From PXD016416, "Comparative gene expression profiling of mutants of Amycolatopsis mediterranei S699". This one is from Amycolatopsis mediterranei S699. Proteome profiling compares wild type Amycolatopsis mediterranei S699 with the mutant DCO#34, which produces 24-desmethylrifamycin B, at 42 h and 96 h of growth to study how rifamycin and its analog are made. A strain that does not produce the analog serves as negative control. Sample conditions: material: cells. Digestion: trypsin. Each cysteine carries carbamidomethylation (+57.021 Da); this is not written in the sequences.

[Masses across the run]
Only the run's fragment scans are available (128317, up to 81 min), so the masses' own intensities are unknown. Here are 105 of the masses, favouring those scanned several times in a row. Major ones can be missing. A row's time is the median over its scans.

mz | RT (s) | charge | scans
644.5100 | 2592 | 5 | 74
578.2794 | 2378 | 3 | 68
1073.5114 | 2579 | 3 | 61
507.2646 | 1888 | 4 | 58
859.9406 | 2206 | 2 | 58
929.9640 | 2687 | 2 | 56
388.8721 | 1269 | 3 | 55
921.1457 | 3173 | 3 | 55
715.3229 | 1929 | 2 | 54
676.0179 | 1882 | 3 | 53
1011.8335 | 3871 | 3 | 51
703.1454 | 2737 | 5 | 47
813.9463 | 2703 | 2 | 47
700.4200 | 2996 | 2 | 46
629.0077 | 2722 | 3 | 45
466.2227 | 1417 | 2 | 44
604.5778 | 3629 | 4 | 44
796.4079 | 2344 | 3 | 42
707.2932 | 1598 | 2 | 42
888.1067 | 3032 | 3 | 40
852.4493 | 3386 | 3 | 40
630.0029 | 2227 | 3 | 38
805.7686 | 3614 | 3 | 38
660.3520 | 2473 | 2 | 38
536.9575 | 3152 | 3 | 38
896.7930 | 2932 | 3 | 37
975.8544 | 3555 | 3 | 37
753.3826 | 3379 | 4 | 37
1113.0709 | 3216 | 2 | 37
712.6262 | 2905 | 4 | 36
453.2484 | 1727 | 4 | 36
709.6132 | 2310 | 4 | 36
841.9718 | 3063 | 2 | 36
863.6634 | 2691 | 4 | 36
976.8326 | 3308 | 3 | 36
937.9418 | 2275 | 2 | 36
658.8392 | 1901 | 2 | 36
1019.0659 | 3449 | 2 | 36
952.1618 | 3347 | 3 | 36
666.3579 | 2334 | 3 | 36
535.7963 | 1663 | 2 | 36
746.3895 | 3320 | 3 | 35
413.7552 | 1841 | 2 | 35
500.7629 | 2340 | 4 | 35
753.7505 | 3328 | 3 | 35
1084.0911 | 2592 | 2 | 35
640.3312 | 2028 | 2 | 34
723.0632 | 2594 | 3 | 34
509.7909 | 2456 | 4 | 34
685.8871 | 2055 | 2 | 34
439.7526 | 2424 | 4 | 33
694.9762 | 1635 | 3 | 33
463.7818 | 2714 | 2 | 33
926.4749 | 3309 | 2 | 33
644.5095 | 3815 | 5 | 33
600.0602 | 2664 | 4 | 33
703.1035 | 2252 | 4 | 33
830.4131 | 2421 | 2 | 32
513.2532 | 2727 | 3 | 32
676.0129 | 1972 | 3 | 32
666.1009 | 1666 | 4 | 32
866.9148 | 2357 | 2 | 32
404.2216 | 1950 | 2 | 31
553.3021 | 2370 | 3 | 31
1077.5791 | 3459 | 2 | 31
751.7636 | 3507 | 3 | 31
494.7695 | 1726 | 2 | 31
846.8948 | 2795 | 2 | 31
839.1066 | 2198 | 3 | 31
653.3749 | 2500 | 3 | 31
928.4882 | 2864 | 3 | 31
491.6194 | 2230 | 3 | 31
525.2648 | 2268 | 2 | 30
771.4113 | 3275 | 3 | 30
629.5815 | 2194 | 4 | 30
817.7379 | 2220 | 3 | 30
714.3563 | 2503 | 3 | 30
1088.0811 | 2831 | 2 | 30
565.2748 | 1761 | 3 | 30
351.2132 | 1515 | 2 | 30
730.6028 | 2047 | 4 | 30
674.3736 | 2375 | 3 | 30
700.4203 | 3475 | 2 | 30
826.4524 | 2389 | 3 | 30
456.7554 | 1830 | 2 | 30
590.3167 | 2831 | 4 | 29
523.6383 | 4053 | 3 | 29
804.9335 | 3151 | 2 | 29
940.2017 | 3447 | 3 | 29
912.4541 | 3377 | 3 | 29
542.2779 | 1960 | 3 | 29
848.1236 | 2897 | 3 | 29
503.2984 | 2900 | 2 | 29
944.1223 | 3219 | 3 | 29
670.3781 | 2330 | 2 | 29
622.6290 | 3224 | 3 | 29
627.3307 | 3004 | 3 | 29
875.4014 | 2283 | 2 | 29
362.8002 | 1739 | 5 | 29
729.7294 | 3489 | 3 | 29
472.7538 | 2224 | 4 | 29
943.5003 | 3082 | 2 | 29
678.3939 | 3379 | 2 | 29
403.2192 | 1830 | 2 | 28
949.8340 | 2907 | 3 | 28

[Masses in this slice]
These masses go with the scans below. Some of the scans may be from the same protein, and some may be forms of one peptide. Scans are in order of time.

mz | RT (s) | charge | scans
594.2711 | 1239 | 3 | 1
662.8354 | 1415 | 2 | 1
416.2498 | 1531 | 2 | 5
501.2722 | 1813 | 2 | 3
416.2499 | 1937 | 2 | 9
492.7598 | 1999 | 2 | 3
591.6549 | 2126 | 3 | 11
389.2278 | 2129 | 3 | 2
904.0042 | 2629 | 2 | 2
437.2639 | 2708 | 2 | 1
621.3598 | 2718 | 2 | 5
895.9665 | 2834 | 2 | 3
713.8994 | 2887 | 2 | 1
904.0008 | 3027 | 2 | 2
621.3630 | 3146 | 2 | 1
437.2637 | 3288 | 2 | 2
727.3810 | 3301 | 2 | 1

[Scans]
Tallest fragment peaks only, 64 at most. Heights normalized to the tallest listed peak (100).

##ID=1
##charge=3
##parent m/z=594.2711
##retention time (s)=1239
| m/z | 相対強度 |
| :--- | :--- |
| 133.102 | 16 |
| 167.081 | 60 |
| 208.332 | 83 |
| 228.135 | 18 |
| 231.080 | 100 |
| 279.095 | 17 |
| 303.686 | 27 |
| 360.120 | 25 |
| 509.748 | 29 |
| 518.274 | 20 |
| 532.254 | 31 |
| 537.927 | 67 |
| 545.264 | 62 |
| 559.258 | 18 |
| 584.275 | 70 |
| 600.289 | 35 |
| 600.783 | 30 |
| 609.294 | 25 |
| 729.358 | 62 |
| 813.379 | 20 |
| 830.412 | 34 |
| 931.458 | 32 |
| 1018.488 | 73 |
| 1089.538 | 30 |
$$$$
Annotation:
m/z 545.264: y5
m/z 1018.488: b9
Peptide: MSADMQQLLMSPDASR
ID confidence: doubtful, 30%
From: Flavin-dependent monooxygenase (RAM_12100, A0A9R0NUJ2), if the peptide is right

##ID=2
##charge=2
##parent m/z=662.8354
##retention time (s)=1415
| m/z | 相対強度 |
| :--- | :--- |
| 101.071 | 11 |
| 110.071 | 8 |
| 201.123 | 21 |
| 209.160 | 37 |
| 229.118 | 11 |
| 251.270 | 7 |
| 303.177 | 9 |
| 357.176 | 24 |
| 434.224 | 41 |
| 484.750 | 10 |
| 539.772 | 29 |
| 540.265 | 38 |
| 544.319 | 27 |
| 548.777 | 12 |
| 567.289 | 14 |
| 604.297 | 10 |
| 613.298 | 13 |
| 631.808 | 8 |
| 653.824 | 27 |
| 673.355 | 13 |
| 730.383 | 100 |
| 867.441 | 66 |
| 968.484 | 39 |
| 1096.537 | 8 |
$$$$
Annotation:
m/z 101.071: imm Q
m/z 110.071: imm H
m/z 201.123: a2
m/z 229.118: b2
m/z 303.177: y3
m/z 357.176: b3
m/z 434.224: y9(2+)
m/z 484.750: y10(2+)
m/z 539.772: y11-18(2+)
m/z 540.265: y11-17(2+)
m/z 544.319: y6
m/z 548.777: y11(2+)
m/z 604.297: y12-18(2+)
m/z 613.298: y12(2+)
m/z 653.824: p-18(2+)
m/z 673.355: y7
m/z 730.383: y8
m/z 867.441: y9
m/z 968.484: y10
m/z 1096.537: y11
Peptide: VEQTHGEGALAGR
ID confidence: confident, 99%
From: ATPase (RAM_02135, A0A9R0U5U8)

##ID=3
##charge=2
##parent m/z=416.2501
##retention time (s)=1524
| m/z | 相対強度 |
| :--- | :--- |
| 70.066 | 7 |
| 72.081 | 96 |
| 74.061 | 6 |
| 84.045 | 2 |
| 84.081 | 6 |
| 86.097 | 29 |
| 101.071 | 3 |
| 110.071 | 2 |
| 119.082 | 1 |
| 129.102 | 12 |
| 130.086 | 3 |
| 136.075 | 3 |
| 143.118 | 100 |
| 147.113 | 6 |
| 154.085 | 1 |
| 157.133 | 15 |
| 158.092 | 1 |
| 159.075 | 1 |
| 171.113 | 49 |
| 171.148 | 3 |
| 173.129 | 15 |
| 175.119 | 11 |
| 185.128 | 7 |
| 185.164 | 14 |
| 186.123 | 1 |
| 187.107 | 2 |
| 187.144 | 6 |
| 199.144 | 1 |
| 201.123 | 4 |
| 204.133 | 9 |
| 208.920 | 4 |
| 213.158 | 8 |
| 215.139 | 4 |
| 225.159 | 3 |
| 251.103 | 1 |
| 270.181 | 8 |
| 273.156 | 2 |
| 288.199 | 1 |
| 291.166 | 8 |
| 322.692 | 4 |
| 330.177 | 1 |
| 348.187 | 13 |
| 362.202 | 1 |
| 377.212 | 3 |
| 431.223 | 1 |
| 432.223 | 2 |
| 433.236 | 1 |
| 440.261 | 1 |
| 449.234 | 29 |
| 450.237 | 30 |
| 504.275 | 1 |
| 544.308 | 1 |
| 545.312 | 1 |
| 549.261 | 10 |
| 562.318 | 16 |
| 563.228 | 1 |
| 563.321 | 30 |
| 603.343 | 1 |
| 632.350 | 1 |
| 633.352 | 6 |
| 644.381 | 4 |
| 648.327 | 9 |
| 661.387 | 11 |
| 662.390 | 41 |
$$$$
Annotation:
m/z 72.081: imm V
m/z 74.061: imm T
m/z 84.081: imm K-17
m/z 86.097: imm L/I
m/z 129.102: y1-18
m/z 130.086: y1-17
m/z 143.118: a2
m/z 147.113: y1
m/z 159.075: internal TG
m/z 171.113: b2
m/z 171.148: internal VV-28
m/z 185.164: internal VL-28
m/z 186.123: y2-18
m/z 187.107: y2-17
m/z 187.144: internal LT-28
m/z 199.144: internal VV
m/z 204.133: y2
m/z 213.158: internal VL
m/z 215.139: internal LT
m/z 270.181: b3
m/z 273.156: y3-18
m/z 291.166: y3
m/z 330.177: y4-18
m/z 348.187: y4
m/z 431.223: y5-18
m/z 449.234: y5
m/z 544.308: y6-18
m/z 562.318: y6
m/z 661.387: y7
Peptide: AVVLTGSGK
ID confidence: confident, 99%
From: Enoyl-CoA hydratase (RAM_25440, A0A9R0NZK1)

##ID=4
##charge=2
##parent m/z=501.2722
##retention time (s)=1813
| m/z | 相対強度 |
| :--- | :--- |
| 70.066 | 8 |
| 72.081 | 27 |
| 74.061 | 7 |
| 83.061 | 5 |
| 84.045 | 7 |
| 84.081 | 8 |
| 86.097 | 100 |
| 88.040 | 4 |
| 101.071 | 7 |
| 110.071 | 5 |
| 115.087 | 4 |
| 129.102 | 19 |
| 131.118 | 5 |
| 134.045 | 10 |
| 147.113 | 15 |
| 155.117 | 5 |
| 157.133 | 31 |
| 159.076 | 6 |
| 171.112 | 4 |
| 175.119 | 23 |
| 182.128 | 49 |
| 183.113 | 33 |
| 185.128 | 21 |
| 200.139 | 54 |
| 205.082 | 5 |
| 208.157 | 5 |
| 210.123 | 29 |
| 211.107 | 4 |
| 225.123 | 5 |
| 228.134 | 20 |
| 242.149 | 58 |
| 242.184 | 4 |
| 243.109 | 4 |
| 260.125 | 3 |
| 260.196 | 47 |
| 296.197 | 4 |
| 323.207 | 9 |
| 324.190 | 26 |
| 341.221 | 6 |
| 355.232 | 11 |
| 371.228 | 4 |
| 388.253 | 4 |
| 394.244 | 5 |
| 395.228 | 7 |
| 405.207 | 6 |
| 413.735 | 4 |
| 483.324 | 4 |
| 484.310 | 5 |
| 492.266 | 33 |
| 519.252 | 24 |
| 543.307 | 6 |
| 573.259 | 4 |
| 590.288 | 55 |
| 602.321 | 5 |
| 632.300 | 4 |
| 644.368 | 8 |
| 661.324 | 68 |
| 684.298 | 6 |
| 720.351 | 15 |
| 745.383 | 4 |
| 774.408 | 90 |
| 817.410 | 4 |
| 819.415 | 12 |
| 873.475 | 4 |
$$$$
Annotation:
m/z 72.081: imm V
m/z 74.061: imm T
m/z 84.045: imm E-18
m/z 86.097: imm L/I
m/z 101.071: a1
m/z 157.133: internal LA-28
m/z 175.119: y1
m/z 185.128: internal LA
m/z 200.139: a2
m/z 210.123: b2-18
m/z 211.107: b2-17
m/z 228.134: b2
m/z 323.207: b3-18
m/z 324.190: b3-17
m/z 341.221: b3
m/z 355.232: internal VLAA
m/z 394.244: b4-18
m/z 395.228: b4-17
m/z 405.207: y3
m/z 492.266: p-18(2+)
m/z 519.252: y4
m/z 573.259: y5-17
m/z 590.288: y5
m/z 661.324: y6
m/z 774.408: y7
m/z 873.475: y8
Peptide: QVLAANTER
ID confidence: confident, 99%
From: Enoyl-CoA hydratase (RAM_25440, A0A9R0NZK1)

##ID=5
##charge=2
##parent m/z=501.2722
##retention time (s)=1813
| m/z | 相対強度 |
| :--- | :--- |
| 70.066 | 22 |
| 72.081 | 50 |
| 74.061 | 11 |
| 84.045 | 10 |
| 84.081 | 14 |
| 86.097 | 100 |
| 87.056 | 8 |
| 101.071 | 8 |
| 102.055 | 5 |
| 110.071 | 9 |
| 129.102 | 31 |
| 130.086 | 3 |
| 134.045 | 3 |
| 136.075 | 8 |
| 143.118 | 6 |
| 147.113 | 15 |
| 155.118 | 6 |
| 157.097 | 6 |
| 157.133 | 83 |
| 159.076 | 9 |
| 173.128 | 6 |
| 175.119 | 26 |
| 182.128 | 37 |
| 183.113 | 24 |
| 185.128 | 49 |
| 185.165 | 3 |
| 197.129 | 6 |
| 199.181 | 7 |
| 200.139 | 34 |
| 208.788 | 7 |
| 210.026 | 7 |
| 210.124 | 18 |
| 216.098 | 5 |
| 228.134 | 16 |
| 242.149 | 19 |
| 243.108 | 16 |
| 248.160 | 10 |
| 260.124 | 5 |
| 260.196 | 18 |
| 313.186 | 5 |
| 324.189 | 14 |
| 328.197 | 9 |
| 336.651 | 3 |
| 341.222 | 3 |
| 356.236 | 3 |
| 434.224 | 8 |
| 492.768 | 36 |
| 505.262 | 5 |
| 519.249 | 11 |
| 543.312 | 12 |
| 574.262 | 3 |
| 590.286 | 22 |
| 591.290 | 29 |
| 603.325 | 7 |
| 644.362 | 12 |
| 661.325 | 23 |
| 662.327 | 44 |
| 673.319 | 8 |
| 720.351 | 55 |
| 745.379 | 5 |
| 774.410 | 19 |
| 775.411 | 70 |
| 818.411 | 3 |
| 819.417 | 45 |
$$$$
Same precursor as scan 4 and at about the same time. Recurring here: scan 4's b2, b3, y1, y4, y5, y6 and y7.
Annotation:
m/z 72.081: imm V
m/z 74.061: imm T
m/z 84.045: imm E-18
m/z 86.097: imm L/I
m/z 87.056: imm N
m/z 101.071: a1
m/z 102.055: imm E
m/z 175.119: y1
m/z 200.139: a2
m/z 210.124: b2-18
m/z 228.134: b2
m/z 324.189: b3-17
m/z 341.222: b3
m/z 519.249: y4
m/z 590.286: y5
m/z 661.325: y6
m/z 774.410: y7
Peptide: QVLAANTER
ID confidence: confident, 99%
From: Enoyl-CoA hydratase (RAM_25440, A0A9R0NZK1)

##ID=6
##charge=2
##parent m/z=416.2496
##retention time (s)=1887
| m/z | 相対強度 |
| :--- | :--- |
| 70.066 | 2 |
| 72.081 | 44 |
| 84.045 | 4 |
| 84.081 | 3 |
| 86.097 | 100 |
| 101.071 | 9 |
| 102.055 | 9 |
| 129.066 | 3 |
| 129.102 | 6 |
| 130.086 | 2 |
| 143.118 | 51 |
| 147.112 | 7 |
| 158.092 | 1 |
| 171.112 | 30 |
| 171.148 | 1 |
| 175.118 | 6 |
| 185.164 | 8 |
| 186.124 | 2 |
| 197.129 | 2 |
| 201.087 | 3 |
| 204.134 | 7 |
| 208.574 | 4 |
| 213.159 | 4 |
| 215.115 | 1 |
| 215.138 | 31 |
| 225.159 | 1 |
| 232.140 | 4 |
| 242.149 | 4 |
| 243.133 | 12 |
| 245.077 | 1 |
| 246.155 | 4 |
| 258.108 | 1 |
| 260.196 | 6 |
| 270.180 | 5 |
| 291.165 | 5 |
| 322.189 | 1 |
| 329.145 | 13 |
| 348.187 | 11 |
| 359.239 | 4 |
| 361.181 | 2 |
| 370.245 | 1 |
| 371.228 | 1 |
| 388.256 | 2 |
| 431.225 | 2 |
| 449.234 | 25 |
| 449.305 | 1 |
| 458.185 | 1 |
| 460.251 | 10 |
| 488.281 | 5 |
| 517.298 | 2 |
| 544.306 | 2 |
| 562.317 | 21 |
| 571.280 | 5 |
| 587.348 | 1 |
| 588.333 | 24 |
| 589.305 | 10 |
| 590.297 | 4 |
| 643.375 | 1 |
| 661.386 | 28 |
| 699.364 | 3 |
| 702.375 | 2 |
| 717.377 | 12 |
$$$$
The same precursor as scan 3, but 6 min later. The peaks in common include that scan's b3, y1, y2, y3, y4, y5, y6 and y7.
Annotation:
m/z 72.081: imm V
m/z 84.081: imm K-17
m/z 86.097: imm L/I
m/z 129.102: y1-18
m/z 130.086: y1-17
m/z 143.118: a2
m/z 147.112: y1
m/z 171.112: b2
m/z 185.164: internal VL-28
m/z 186.124: y2-18
m/z 197.129: internal LT-18
m/z 204.134: y2
m/z 213.159: internal VL
m/z 215.138: internal LT
m/z 270.180: b3
m/z 291.165: y3
m/z 322.189: y7-18(2+)
m/z 348.187: y4
m/z 371.228: internal VLTG
m/z 431.225: y5-18
m/z 449.234: y5
m/z 544.306: y6-18
m/z 562.317: y6
m/z 643.375: y7-18
m/z 661.386: y7
Peptide: AVVLTGSGK
ID confidence: confident, 99%
From: Enoyl-CoA hydratase (RAM_25440, A0A9R0NZK1)

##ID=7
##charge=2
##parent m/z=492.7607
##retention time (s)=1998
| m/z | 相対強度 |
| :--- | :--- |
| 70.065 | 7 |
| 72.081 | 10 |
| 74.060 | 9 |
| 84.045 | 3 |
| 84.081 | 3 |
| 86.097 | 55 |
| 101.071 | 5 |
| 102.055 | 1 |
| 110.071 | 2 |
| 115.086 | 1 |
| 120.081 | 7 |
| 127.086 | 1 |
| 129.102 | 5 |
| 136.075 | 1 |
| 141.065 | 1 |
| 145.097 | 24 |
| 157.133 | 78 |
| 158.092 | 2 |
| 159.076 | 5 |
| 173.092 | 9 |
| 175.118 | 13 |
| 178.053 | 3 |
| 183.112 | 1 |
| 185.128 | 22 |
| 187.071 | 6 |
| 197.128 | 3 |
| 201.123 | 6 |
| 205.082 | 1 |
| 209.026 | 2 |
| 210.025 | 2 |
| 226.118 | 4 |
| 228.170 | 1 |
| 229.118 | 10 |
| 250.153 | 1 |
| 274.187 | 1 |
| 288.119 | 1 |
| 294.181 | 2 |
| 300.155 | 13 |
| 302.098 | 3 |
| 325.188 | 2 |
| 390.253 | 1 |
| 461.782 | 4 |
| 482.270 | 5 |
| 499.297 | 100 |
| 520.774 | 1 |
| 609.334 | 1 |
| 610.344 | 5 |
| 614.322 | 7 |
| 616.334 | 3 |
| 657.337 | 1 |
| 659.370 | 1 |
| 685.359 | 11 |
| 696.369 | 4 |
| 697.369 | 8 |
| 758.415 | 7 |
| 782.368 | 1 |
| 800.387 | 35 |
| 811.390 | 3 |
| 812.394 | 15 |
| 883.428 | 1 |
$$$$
Annotation:
m/z 70.065: imm P
m/z 72.081: imm V
m/z 84.045: imm Q-17
m/z 86.097: imm L/I
m/z 101.071: imm Q
m/z 157.133: a2
m/z 158.092: y1-17
m/z 159.076: internal DA-28
m/z 175.118: y1
m/z 185.128: b2
m/z 187.071: internal DA
m/z 201.123: internal LD-28
m/z 226.118: internal PQ
m/z 229.118: internal LD
m/z 250.153: y4(2+)
m/z 274.187: y2
m/z 300.155: b3
m/z 302.098: internal DAD
m/z 325.188: internal PQV
m/z 482.270: y4-17
m/z 499.297: y4
m/z 614.322: y5
m/z 685.359: y6
m/z 800.387: y7
Peptide: ALDADPQVR
ID confidence: confident, 99%
From: Enoyl-CoA hydratase (RAM_25440, A0A9R0NZK1)
Likely also present: TADSGYLTR, charge 2, m/z 492.24; its peaks: b2 173.092, b3 288.119, y5 609.334, y6 696.369, y7 811.390

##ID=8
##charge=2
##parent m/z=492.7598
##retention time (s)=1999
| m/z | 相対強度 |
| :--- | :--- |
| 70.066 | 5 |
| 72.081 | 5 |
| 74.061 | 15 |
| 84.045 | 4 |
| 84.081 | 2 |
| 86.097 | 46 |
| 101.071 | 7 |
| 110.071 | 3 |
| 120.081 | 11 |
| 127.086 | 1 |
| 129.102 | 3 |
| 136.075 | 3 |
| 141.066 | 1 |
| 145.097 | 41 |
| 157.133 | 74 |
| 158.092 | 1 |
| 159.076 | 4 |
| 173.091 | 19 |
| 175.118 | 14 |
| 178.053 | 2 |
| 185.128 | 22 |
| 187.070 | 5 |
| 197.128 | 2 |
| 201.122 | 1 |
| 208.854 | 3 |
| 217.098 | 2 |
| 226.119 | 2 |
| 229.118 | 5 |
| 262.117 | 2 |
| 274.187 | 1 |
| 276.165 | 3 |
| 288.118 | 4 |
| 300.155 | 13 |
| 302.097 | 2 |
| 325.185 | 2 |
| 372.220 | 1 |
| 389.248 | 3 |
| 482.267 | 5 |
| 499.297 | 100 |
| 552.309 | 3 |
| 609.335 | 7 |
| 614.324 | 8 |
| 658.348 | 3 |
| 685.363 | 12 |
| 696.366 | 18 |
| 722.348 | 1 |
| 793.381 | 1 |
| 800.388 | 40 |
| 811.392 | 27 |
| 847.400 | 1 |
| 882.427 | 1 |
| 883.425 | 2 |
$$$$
The same precursor as scan 7 and at about the same time. Recurring here: that scan's b2, b3, y1, y2, y4, y5, y6 and y7.
Annotation:
m/z 70.066: imm P
m/z 72.081: imm V
m/z 84.045: imm Q-17
m/z 86.097: imm L/I
m/z 101.071: imm Q
m/z 157.133: a2
m/z 158.092: y1-17
m/z 159.076: internal DA-28
m/z 175.118: y1
m/z 185.128: b2
m/z 187.070: internal DA
m/z 201.122: internal LD-28
m/z 226.119: internal PQ
m/z 229.118: internal LD
m/z 274.187: y2
m/z 300.155: b3
m/z 302.097: internal DAD
m/z 325.185: internal PQV
m/z 482.267: y4-17
m/z 499.297: y4
m/z 614.324: y5
m/z 685.363: y6
m/z 800.388: y7
Peptide: ALDADPQVR
ID confidence: confident, 99%
From: Enoyl-CoA hydratase (RAM_25440, A0A9R0NZK1)
Likely also present: TADSGYLTR, charge 2, m/z 492.24; its peaks: b2 173.091, y2 276.165, b3 288.118, y3 389.248, y4 552.309, y5 609.335, y6 696.366, y7 811.392, y8 882.427

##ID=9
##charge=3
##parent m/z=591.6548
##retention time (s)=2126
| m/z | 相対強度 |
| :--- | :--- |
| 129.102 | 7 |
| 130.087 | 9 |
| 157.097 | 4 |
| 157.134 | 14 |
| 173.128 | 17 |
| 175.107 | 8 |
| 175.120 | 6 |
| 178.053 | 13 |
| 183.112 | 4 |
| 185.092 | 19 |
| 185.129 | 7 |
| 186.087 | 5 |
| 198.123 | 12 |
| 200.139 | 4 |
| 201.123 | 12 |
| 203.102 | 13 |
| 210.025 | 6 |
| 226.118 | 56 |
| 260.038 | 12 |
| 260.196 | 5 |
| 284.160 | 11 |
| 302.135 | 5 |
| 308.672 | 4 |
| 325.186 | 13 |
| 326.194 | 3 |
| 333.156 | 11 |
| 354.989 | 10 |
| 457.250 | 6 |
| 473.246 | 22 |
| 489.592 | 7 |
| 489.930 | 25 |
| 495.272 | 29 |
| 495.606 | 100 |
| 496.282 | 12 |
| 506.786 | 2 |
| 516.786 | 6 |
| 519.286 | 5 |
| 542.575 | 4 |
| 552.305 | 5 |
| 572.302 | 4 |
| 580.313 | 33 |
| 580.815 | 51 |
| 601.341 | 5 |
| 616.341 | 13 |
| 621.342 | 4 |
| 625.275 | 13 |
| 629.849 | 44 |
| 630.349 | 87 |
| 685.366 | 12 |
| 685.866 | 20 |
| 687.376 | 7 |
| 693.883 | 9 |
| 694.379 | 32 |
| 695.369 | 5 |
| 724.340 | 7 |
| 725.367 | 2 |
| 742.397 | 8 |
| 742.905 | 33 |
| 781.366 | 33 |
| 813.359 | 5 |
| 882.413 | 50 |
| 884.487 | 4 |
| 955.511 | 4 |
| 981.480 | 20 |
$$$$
Annotation:
m/z 129.102: y1-18
m/z 130.087: y1-17
m/z 157.134: a2
m/z 185.129: b2
m/z 325.186: b4-18
m/z 580.313: y12(2+)
m/z 685.366: b15(2+)
m/z 685.866: b15(2+) M+1
m/z 742.397: y16-18(2+)
Peptide: ALSATLGGIAARTGEAADK
ID confidence: tentative, 40%
From: Lipoprotein (RAM_08730, A0A9R0NT90), if the peptide is right

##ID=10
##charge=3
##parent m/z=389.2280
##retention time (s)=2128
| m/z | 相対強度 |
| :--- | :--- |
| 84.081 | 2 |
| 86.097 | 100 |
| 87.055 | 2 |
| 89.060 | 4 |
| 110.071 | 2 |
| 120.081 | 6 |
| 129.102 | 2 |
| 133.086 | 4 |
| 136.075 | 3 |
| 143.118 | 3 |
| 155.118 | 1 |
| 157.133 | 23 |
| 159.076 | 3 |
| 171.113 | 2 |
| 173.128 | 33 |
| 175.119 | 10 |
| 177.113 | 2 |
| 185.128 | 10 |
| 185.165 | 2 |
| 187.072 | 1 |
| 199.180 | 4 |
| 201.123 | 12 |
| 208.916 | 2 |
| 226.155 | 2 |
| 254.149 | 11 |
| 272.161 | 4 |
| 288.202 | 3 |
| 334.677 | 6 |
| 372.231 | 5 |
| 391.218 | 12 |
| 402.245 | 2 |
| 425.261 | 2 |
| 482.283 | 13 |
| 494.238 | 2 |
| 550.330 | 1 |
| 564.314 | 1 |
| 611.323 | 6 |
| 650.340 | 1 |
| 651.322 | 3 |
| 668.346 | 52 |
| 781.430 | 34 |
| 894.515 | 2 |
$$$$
Annotation:
m/z 86.097: imm L/I
m/z 110.071: imm H
m/z 143.118: internal IG-28
m/z 157.133: a2
m/z 159.076: internal AS
m/z 171.113: internal IG
m/z 173.128: internal SI-28
m/z 175.119: y1
m/z 185.128: b2
m/z 187.072: internal GE
m/z 201.123: internal SI
m/z 254.149: b3-18
m/z 272.161: b3
m/z 288.202: y2
m/z 334.677: y6(2+)
m/z 391.218: y7(2+)
m/z 425.261: y3
m/z 482.283: y4
m/z 611.323: y5
m/z 650.340: y6-18
m/z 651.322: y6-17
m/z 668.346: y6
m/z 781.430: y7
m/z 894.515: y8
Peptide: LASIIGEGHLR
ID confidence: confident, 99%
From: Enoyl-CoA hydratase (RAM_25440, A0A9R0NZK1)

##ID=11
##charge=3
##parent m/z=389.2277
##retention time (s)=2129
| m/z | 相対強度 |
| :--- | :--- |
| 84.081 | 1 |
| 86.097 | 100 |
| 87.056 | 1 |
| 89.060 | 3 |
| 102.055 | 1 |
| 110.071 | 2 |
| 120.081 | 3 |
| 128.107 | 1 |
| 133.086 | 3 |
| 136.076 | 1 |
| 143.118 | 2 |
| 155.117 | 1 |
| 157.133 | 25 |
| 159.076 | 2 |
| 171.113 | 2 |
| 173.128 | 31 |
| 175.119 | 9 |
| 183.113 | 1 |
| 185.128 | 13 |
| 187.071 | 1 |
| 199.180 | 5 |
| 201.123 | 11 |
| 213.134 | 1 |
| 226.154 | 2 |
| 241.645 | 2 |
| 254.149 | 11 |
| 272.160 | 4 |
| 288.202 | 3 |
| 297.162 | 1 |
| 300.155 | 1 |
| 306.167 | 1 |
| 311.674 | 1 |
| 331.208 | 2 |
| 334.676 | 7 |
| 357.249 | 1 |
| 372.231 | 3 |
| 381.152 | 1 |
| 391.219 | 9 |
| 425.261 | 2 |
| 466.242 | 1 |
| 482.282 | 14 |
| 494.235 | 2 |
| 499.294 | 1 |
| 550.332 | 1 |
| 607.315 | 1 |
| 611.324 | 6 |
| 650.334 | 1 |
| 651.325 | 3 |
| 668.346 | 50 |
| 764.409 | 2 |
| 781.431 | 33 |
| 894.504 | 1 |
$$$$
The same precursor as scan 10 and at about the same time. The peaks in common include scan 10's y2, y3, y4, y5, y6, y6(2+), y7 and y7(2+).
Annotation:
m/z 86.097: imm L/I
m/z 102.055: imm E
m/z 110.071: imm H
m/z 143.118: internal IG-28
m/z 157.133: a2
m/z 159.076: internal AS
m/z 171.113: internal IG
m/z 173.128: internal SI-28
m/z 175.119: y1
m/z 183.113: internal SI-18
m/z 185.128: b2
m/z 187.071: internal GE
m/z 201.123: internal SI
m/z 213.134: y3(2+)
m/z 241.645: y4(2+)
m/z 254.149: b3-18
m/z 272.160: b3
m/z 288.202: y2
m/z 297.162: y5-18(2+)
m/z 300.155: internal IGE
m/z 306.167: y5(2+)
m/z 334.676: y6(2+)
m/z 381.152: internal GEGH
m/z 391.219: y7(2+)
m/z 425.261: y3
m/z 482.282: y4
m/z 611.324: y5
m/z 650.334: y6-18
m/z 651.325: y6-17
m/z 668.346: y6
m/z 764.409: y7-17
m/z 781.431: y7
Peptide: LASIIGEGHLR
ID confidence: confident, 99%
From: Enoyl-CoA hydratase (RAM_25440, A0A9R0NZK1)

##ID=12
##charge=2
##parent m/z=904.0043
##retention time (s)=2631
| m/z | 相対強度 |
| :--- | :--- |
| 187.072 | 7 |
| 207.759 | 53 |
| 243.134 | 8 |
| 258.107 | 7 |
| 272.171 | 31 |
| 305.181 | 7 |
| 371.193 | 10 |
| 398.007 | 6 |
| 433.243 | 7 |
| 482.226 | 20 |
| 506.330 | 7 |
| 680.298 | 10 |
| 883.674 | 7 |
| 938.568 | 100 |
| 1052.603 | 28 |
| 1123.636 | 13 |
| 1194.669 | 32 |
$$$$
Annotation:
m/z 187.072: internal GE
m/z 243.134: b2
m/z 258.107: internal AGE
m/z 305.181: y3
m/z 371.193: b4
m/z 433.243: y4
m/z 482.226: b5-18
m/z 506.330: internal PPLVV
m/z 938.568: y9
m/z 1052.603: y10
m/z 1123.636: y11
m/z 1194.669: y12
Peptide: ELAGEIAANPPLVVQGTK
ID confidence: fairly confident, 90%
From: Enoyl-CoA hydratase (RAM_25440, A0A9R0NZK1)

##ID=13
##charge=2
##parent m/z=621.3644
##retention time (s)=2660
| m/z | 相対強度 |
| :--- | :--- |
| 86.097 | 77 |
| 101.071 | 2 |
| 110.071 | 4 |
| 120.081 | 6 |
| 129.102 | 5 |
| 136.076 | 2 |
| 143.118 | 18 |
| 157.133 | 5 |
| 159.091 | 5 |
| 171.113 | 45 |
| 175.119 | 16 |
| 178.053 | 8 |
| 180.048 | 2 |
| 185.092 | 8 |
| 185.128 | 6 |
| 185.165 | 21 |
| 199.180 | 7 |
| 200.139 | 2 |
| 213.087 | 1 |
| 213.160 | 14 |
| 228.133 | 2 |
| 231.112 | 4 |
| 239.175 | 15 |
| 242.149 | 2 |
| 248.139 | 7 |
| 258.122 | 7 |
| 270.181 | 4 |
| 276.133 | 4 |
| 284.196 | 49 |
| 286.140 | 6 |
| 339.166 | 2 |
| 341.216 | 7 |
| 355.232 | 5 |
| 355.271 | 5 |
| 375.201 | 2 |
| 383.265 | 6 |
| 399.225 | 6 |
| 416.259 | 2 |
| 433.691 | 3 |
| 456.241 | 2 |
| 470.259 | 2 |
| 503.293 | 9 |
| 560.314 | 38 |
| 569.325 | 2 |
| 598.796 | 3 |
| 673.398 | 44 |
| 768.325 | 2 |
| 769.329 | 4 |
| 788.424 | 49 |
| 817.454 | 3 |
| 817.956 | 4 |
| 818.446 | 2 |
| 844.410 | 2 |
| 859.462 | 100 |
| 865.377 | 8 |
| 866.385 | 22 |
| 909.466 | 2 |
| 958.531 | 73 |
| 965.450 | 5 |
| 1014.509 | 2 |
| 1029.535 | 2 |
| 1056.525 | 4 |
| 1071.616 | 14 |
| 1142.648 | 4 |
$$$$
Annotation:
m/z 86.097: imm L/I
m/z 101.071: imm Q
m/z 143.118: a2
m/z 157.133: internal AI-28
m/z 171.113: b2
m/z 175.119: y1
m/z 185.128: internal AI
m/z 185.165: internal IV-28
m/z 213.160: internal IV
m/z 242.149: internal LQ
m/z 284.196: b3
m/z 286.140: internal VAD
m/z 355.232: internal AIVA
m/z 355.271: a4
m/z 383.265: b4
m/z 399.225: internal IVAD
m/z 416.259: y3
m/z 503.293: y4
m/z 560.314: y5
m/z 569.325: b6
m/z 673.398: y6
m/z 788.424: y7
m/z 859.462: y8
m/z 958.531: y9
m/z 1071.616: y10
m/z 1142.648: y11
Peptide: VAIVADLGSLQR
ID confidence: confident, 99%
From: Enoyl-CoA hydratase (RAM_25440, A0A9R0NZK1)

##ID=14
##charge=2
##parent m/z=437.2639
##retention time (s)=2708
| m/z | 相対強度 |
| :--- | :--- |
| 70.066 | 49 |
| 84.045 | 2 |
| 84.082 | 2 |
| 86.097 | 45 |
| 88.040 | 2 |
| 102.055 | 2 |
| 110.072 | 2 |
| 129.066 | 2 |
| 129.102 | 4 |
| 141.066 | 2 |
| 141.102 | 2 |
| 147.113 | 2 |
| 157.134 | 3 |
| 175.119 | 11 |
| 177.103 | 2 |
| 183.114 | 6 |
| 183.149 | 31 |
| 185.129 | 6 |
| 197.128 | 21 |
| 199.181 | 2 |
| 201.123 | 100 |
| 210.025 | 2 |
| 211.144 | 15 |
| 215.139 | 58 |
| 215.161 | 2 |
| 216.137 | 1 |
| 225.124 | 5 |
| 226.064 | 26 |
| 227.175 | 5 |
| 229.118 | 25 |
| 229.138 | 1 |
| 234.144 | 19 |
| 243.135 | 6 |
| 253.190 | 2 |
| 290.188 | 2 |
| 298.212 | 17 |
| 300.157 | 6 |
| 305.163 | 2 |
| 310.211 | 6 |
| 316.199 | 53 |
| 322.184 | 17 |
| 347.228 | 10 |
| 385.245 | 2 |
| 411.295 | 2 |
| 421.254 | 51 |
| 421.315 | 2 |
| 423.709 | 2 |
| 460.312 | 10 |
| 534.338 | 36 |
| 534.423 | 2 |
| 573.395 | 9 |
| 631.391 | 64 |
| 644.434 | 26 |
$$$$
Annotation:
m/z 70.066: imm P
m/z 84.045: imm E-18
m/z 86.097: imm L/I
m/z 102.055: a1
m/z 175.119: y1
m/z 183.149: internal LP-28
m/z 211.144: internal LP
m/z 215.139: a2
m/z 225.124: b2-18
m/z 243.135: b2
m/z 305.163: y2-17
m/z 310.211: internal PLV
m/z 316.199: y5(2+)
m/z 322.184: y2
m/z 421.254: y3
m/z 534.338: y4
m/z 631.391: y5
Peptide: ELPLVFR
ID confidence: confident, 98%
From: Enoyl-CoA hydratase (RAM_25440, A0A9R0NZK1)
Likely also present: DLALLISK, charge 2, m/z 436.77; its peaks: y1 147.113, b2 229.118, y2 234.144, b3 300.157, y3 347.228, y4 460.312, y5 573.395, y6 644.434

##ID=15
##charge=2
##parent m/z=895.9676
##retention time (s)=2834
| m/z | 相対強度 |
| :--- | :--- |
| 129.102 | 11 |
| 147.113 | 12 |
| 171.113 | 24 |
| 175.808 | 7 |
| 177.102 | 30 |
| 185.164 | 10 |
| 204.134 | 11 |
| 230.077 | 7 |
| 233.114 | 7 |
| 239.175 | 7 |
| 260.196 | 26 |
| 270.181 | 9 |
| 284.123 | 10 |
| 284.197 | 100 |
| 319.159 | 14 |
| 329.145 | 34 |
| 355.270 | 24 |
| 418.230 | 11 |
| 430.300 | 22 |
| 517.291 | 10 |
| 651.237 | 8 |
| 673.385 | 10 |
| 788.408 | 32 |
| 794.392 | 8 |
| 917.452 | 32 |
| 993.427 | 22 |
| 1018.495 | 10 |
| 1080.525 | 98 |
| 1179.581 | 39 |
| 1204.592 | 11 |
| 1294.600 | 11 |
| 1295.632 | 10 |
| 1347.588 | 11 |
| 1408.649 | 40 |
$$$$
Annotation:
m/z 129.102: y1-18
m/z 147.113: y1
m/z 171.113: b2
m/z 230.077: internal ND
m/z 260.196: y2
m/z 270.181: internal GLV
m/z 284.197: b3
m/z 329.145: internal VND
m/z 430.300: y4
m/z 673.385: y6
m/z 788.408: y7
m/z 917.452: y8
m/z 1080.525: y9
m/z 1179.581: y10
m/z 1294.600: y11
m/z 1408.649: y12
Peptide: IGLVNDVYEDQDAVLK
ID confidence: fairly confident, 90%
From: Enoyl-CoA hydratase (RAM_25440, A0A9R0NZK1)

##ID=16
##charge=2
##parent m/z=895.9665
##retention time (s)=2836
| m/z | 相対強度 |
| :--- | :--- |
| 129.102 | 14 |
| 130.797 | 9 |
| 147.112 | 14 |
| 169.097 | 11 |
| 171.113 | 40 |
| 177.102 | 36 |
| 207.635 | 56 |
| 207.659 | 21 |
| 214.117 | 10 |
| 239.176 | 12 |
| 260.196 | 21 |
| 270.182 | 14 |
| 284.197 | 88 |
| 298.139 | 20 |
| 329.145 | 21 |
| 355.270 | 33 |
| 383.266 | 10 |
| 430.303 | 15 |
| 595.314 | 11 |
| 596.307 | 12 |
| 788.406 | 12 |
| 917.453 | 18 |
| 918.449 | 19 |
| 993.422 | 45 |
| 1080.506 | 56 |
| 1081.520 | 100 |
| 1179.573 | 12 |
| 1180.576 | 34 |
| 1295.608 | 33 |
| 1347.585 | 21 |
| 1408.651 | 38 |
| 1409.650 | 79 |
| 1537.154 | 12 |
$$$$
The same precursor as scan 15 and at about the same time. Shared peaks include scan 15's y1, y2, y4, y7, y8, y9, y10 and y12.
Annotation:
m/z 129.102: y1-18
m/z 147.112: y1
m/z 171.113: b2
m/z 260.196: y2
m/z 270.182: internal GLV
m/z 284.197: b3
m/z 329.145: internal VND
m/z 355.270: a4
m/z 383.266: b4
m/z 430.303: y4
m/z 595.314: b6-17
m/z 788.406: y7
m/z 917.453: y8
m/z 918.449: y8 M+1
m/z 1080.506: y9
m/z 1179.573: y10
m/z 1408.651: y12
Peptide: IGLVNDVYEDQDAVLK
ID confidence: confident, 99%
From: Enoyl-CoA hydratase (RAM_25440, A0A9R0NZK1)

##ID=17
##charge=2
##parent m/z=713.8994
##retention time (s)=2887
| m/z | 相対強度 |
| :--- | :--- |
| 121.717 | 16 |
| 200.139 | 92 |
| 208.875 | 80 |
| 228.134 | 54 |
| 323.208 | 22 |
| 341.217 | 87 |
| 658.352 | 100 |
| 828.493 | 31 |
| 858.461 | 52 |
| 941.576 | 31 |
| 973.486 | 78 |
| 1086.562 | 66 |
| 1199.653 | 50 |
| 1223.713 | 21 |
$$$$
Annotation:
m/z 200.139: a2
m/z 228.134: b2
m/z 323.208: b3-18
m/z 341.217: b3
m/z 658.352: y6
m/z 858.461: y8
m/z 973.486: y9
m/z 1086.562: y10
m/z 1199.653: y11
Peptide: NLLLDSLPEGTVR
ID confidence: fairly confident, 90%
From: Flavin-dependent monooxygenase (RAM_12100, A0A9R0NUJ2)

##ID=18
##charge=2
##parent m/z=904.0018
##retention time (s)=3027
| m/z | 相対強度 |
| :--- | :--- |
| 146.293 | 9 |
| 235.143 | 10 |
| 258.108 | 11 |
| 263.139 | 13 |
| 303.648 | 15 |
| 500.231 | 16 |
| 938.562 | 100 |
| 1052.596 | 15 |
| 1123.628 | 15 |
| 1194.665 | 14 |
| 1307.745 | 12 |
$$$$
Same precursor as scan 12, but 7 min later. The peaks in common include scan 12's y9, y10, y11 and y12.
Annotation:
m/z 500.231: b5
m/z 938.562: y9
m/z 1052.596: y10
m/z 1123.628: y11
m/z 1194.665: y12
m/z 1307.745: y13
Peptide: ELAGEIAANPPLVVQGTK
ID confidence: fairly confident, 90%
From: Enoyl-CoA hydratase (RAM_25440, A0A9R0NZK1)

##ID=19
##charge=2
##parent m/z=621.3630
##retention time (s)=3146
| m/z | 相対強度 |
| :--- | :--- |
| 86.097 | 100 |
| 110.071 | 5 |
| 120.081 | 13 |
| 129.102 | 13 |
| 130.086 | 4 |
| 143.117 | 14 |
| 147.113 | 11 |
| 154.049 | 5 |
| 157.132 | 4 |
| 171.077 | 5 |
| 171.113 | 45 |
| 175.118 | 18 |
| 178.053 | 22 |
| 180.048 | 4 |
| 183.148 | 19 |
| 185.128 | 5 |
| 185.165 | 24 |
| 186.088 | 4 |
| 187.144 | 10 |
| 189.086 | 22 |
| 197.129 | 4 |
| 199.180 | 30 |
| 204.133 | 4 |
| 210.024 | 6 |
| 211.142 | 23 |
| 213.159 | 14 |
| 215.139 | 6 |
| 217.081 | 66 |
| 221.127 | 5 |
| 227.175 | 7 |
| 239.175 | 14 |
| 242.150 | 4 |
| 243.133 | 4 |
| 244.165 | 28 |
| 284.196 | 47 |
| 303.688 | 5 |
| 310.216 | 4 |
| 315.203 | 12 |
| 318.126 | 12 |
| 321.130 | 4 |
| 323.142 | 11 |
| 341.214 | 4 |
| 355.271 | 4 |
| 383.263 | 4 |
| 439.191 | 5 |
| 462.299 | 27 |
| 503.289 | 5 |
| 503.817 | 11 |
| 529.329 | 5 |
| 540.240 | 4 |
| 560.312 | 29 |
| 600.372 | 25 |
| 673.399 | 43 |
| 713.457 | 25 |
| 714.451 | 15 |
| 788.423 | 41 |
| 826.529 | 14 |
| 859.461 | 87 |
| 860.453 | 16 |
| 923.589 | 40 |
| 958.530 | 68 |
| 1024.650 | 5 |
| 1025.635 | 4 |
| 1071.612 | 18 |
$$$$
The same precursor as scan 13, but 8 min later. Recurring here: that scan's y1, y4, y5, y6, y7, y8, y9 and y10.
Annotation:
m/z 86.097: imm L/I
m/z 143.117: a2
m/z 157.132: internal AI-28
m/z 171.113: b2
m/z 175.118: y1
m/z 185.128: internal AI
m/z 185.165: internal IV-28
m/z 213.159: internal IV
m/z 242.150: internal LQ
m/z 284.196: b3
m/z 355.271: a4
m/z 383.263: b4
m/z 503.289: y4
m/z 560.312: y5
m/z 673.399: y6
m/z 788.423: y7
m/z 859.461: y8
m/z 958.530: y9
m/z 1071.612: y10
Peptide: VAIVADLGSLQR
ID confidence: confident, 99%
From: Enoyl-CoA hydratase (RAM_25440, A0A9R0NZK1)

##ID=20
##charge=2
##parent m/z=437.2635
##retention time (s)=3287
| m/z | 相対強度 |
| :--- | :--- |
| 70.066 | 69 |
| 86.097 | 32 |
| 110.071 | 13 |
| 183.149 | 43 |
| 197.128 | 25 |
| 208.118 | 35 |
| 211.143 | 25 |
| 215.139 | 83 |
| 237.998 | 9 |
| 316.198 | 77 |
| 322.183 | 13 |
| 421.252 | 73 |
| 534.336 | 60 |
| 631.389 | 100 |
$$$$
Same precursor as scan 14, but 10 min later. Recurring here: scan 14's y2, y3, y4, y5 and y5(2+).
Annotation:
m/z 70.066: imm P
m/z 86.097: imm L/I
m/z 183.149: internal LP-28
m/z 211.143: internal LP
m/z 215.139: a2
m/z 316.198: y5(2+)
m/z 322.183: y2
m/z 421.252: y3
m/z 534.336: y4
m/z 631.389: y5
Peptide: ELPLVFR
ID confidence: confident, 99%
From: Enoyl-CoA hydratase (RAM_25440, A0A9R0NZK1)

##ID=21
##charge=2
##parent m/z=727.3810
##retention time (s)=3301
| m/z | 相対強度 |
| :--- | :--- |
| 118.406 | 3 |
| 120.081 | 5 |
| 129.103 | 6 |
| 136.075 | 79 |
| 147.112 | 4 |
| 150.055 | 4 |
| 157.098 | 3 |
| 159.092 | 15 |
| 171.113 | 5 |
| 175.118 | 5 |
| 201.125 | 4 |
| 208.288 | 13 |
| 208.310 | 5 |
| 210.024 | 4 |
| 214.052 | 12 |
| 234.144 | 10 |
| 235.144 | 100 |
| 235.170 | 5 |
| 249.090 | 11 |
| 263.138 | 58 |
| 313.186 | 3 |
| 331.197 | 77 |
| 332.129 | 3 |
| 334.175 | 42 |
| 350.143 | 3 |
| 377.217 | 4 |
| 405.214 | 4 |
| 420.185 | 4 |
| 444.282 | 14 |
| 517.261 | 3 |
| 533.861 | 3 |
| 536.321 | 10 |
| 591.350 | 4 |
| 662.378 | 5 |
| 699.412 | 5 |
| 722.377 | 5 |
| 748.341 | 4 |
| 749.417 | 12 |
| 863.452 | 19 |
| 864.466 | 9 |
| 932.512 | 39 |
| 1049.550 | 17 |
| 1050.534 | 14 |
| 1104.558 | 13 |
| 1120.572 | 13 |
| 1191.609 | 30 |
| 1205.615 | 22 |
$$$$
Annotation:
m/z 120.081: imm F
m/z 129.103: y1-18
m/z 136.075: imm Y
m/z 147.112: y1
m/z 159.092: imm W
m/z 171.113: internal VA
m/z 234.144: y2
m/z 235.144: a2
m/z 263.138: b2
m/z 313.186: y3-18
m/z 331.197: y3
m/z 334.175: b3
m/z 377.217: a4
m/z 405.214: b4
m/z 420.185: internal NSAF
m/z 444.282: y4
m/z 591.350: y5
m/z 662.378: y6
m/z 749.417: y7
m/z 863.452: y8
m/z 1049.550: y9
m/z 1120.572: y10
m/z 1191.609: y11
Peptide: YVAAWNSAFLPSK
ID confidence: confident, 99%
From: Enoyl-CoA hydratase (RAM_25440, A0A9R0NZK1)

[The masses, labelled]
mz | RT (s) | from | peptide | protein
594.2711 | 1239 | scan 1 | MSADMQQLLMSPDASR (only a guess) | Flavin-dependent monooxygenase (A0A9R0NUJ2), if the peptide is right
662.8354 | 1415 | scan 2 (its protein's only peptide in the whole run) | VEQTHGEGALAGR | ATPase (A0A9R0U5U8) (rests on one peptide)
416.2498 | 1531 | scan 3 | AVVLTGSGK | Enoyl-CoA hydratase (A0A9R0NZK1)
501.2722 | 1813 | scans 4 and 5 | QVLAANTER | Enoyl-CoA hydratase (A0A9R0NZK1)
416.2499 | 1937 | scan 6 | AVVLTGSGK | Enoyl-CoA hydratase (A0A9R0NZK1)
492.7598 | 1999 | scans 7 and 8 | ALDADPQVR | Enoyl-CoA hydratase (A0A9R0NZK1)
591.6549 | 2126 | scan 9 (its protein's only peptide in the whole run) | ALSATLGGIAARTGEAADK (only a guess) | Lipoprotein (A0A9R0NT90), if the peptide is right (rests on one peptide)
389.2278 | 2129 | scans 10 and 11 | LASIIGEGHLR | Enoyl-CoA hydratase (A0A9R0NZK1)
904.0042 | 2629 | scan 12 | ELAGEIAANPPLVVQGTK | Enoyl-CoA hydratase (A0A9R0NZK1)
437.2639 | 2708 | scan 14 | ELPLVFR | Enoyl-CoA hydratase (A0A9R0NZK1)
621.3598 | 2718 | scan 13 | VAIVADLGSLQR | Enoyl-CoA hydratase (A0A9R0NZK1)
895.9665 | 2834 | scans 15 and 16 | IGLVNDVYEDQDAVLK | Enoyl-CoA hydratase (A0A9R0NZK1)
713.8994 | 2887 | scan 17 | NLLLDSLPEGTVR | Flavin-dependent monooxygenase (A0A9R0NUJ2)
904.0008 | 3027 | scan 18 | ELAGEIAANPPLVVQGTK | Enoyl-CoA hydratase (A0A9R0NZK1)
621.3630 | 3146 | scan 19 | VAIVADLGSLQR | Enoyl-CoA hydratase (A0A9R0NZK1)
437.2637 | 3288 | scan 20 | ELPLVFR | Enoyl-CoA hydratase (A0A9R0NZK1)
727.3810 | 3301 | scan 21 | YVAAWNSAFLPSK | Enoyl-CoA hydratase (A0A9R0NZK1)

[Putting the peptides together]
- Scans 3, 4, 5, 6, 7, 8, 10, 11, 12, 13, 14, 15, 16, 18, 19, 20 and 21: 9 peptides of Enoyl-CoA hydratase (RAM_25440, A0A9R0NZK1). These scans cover residues 30-54, 143-165, 182-197, 201-227 and 235-247 of its 267 residues.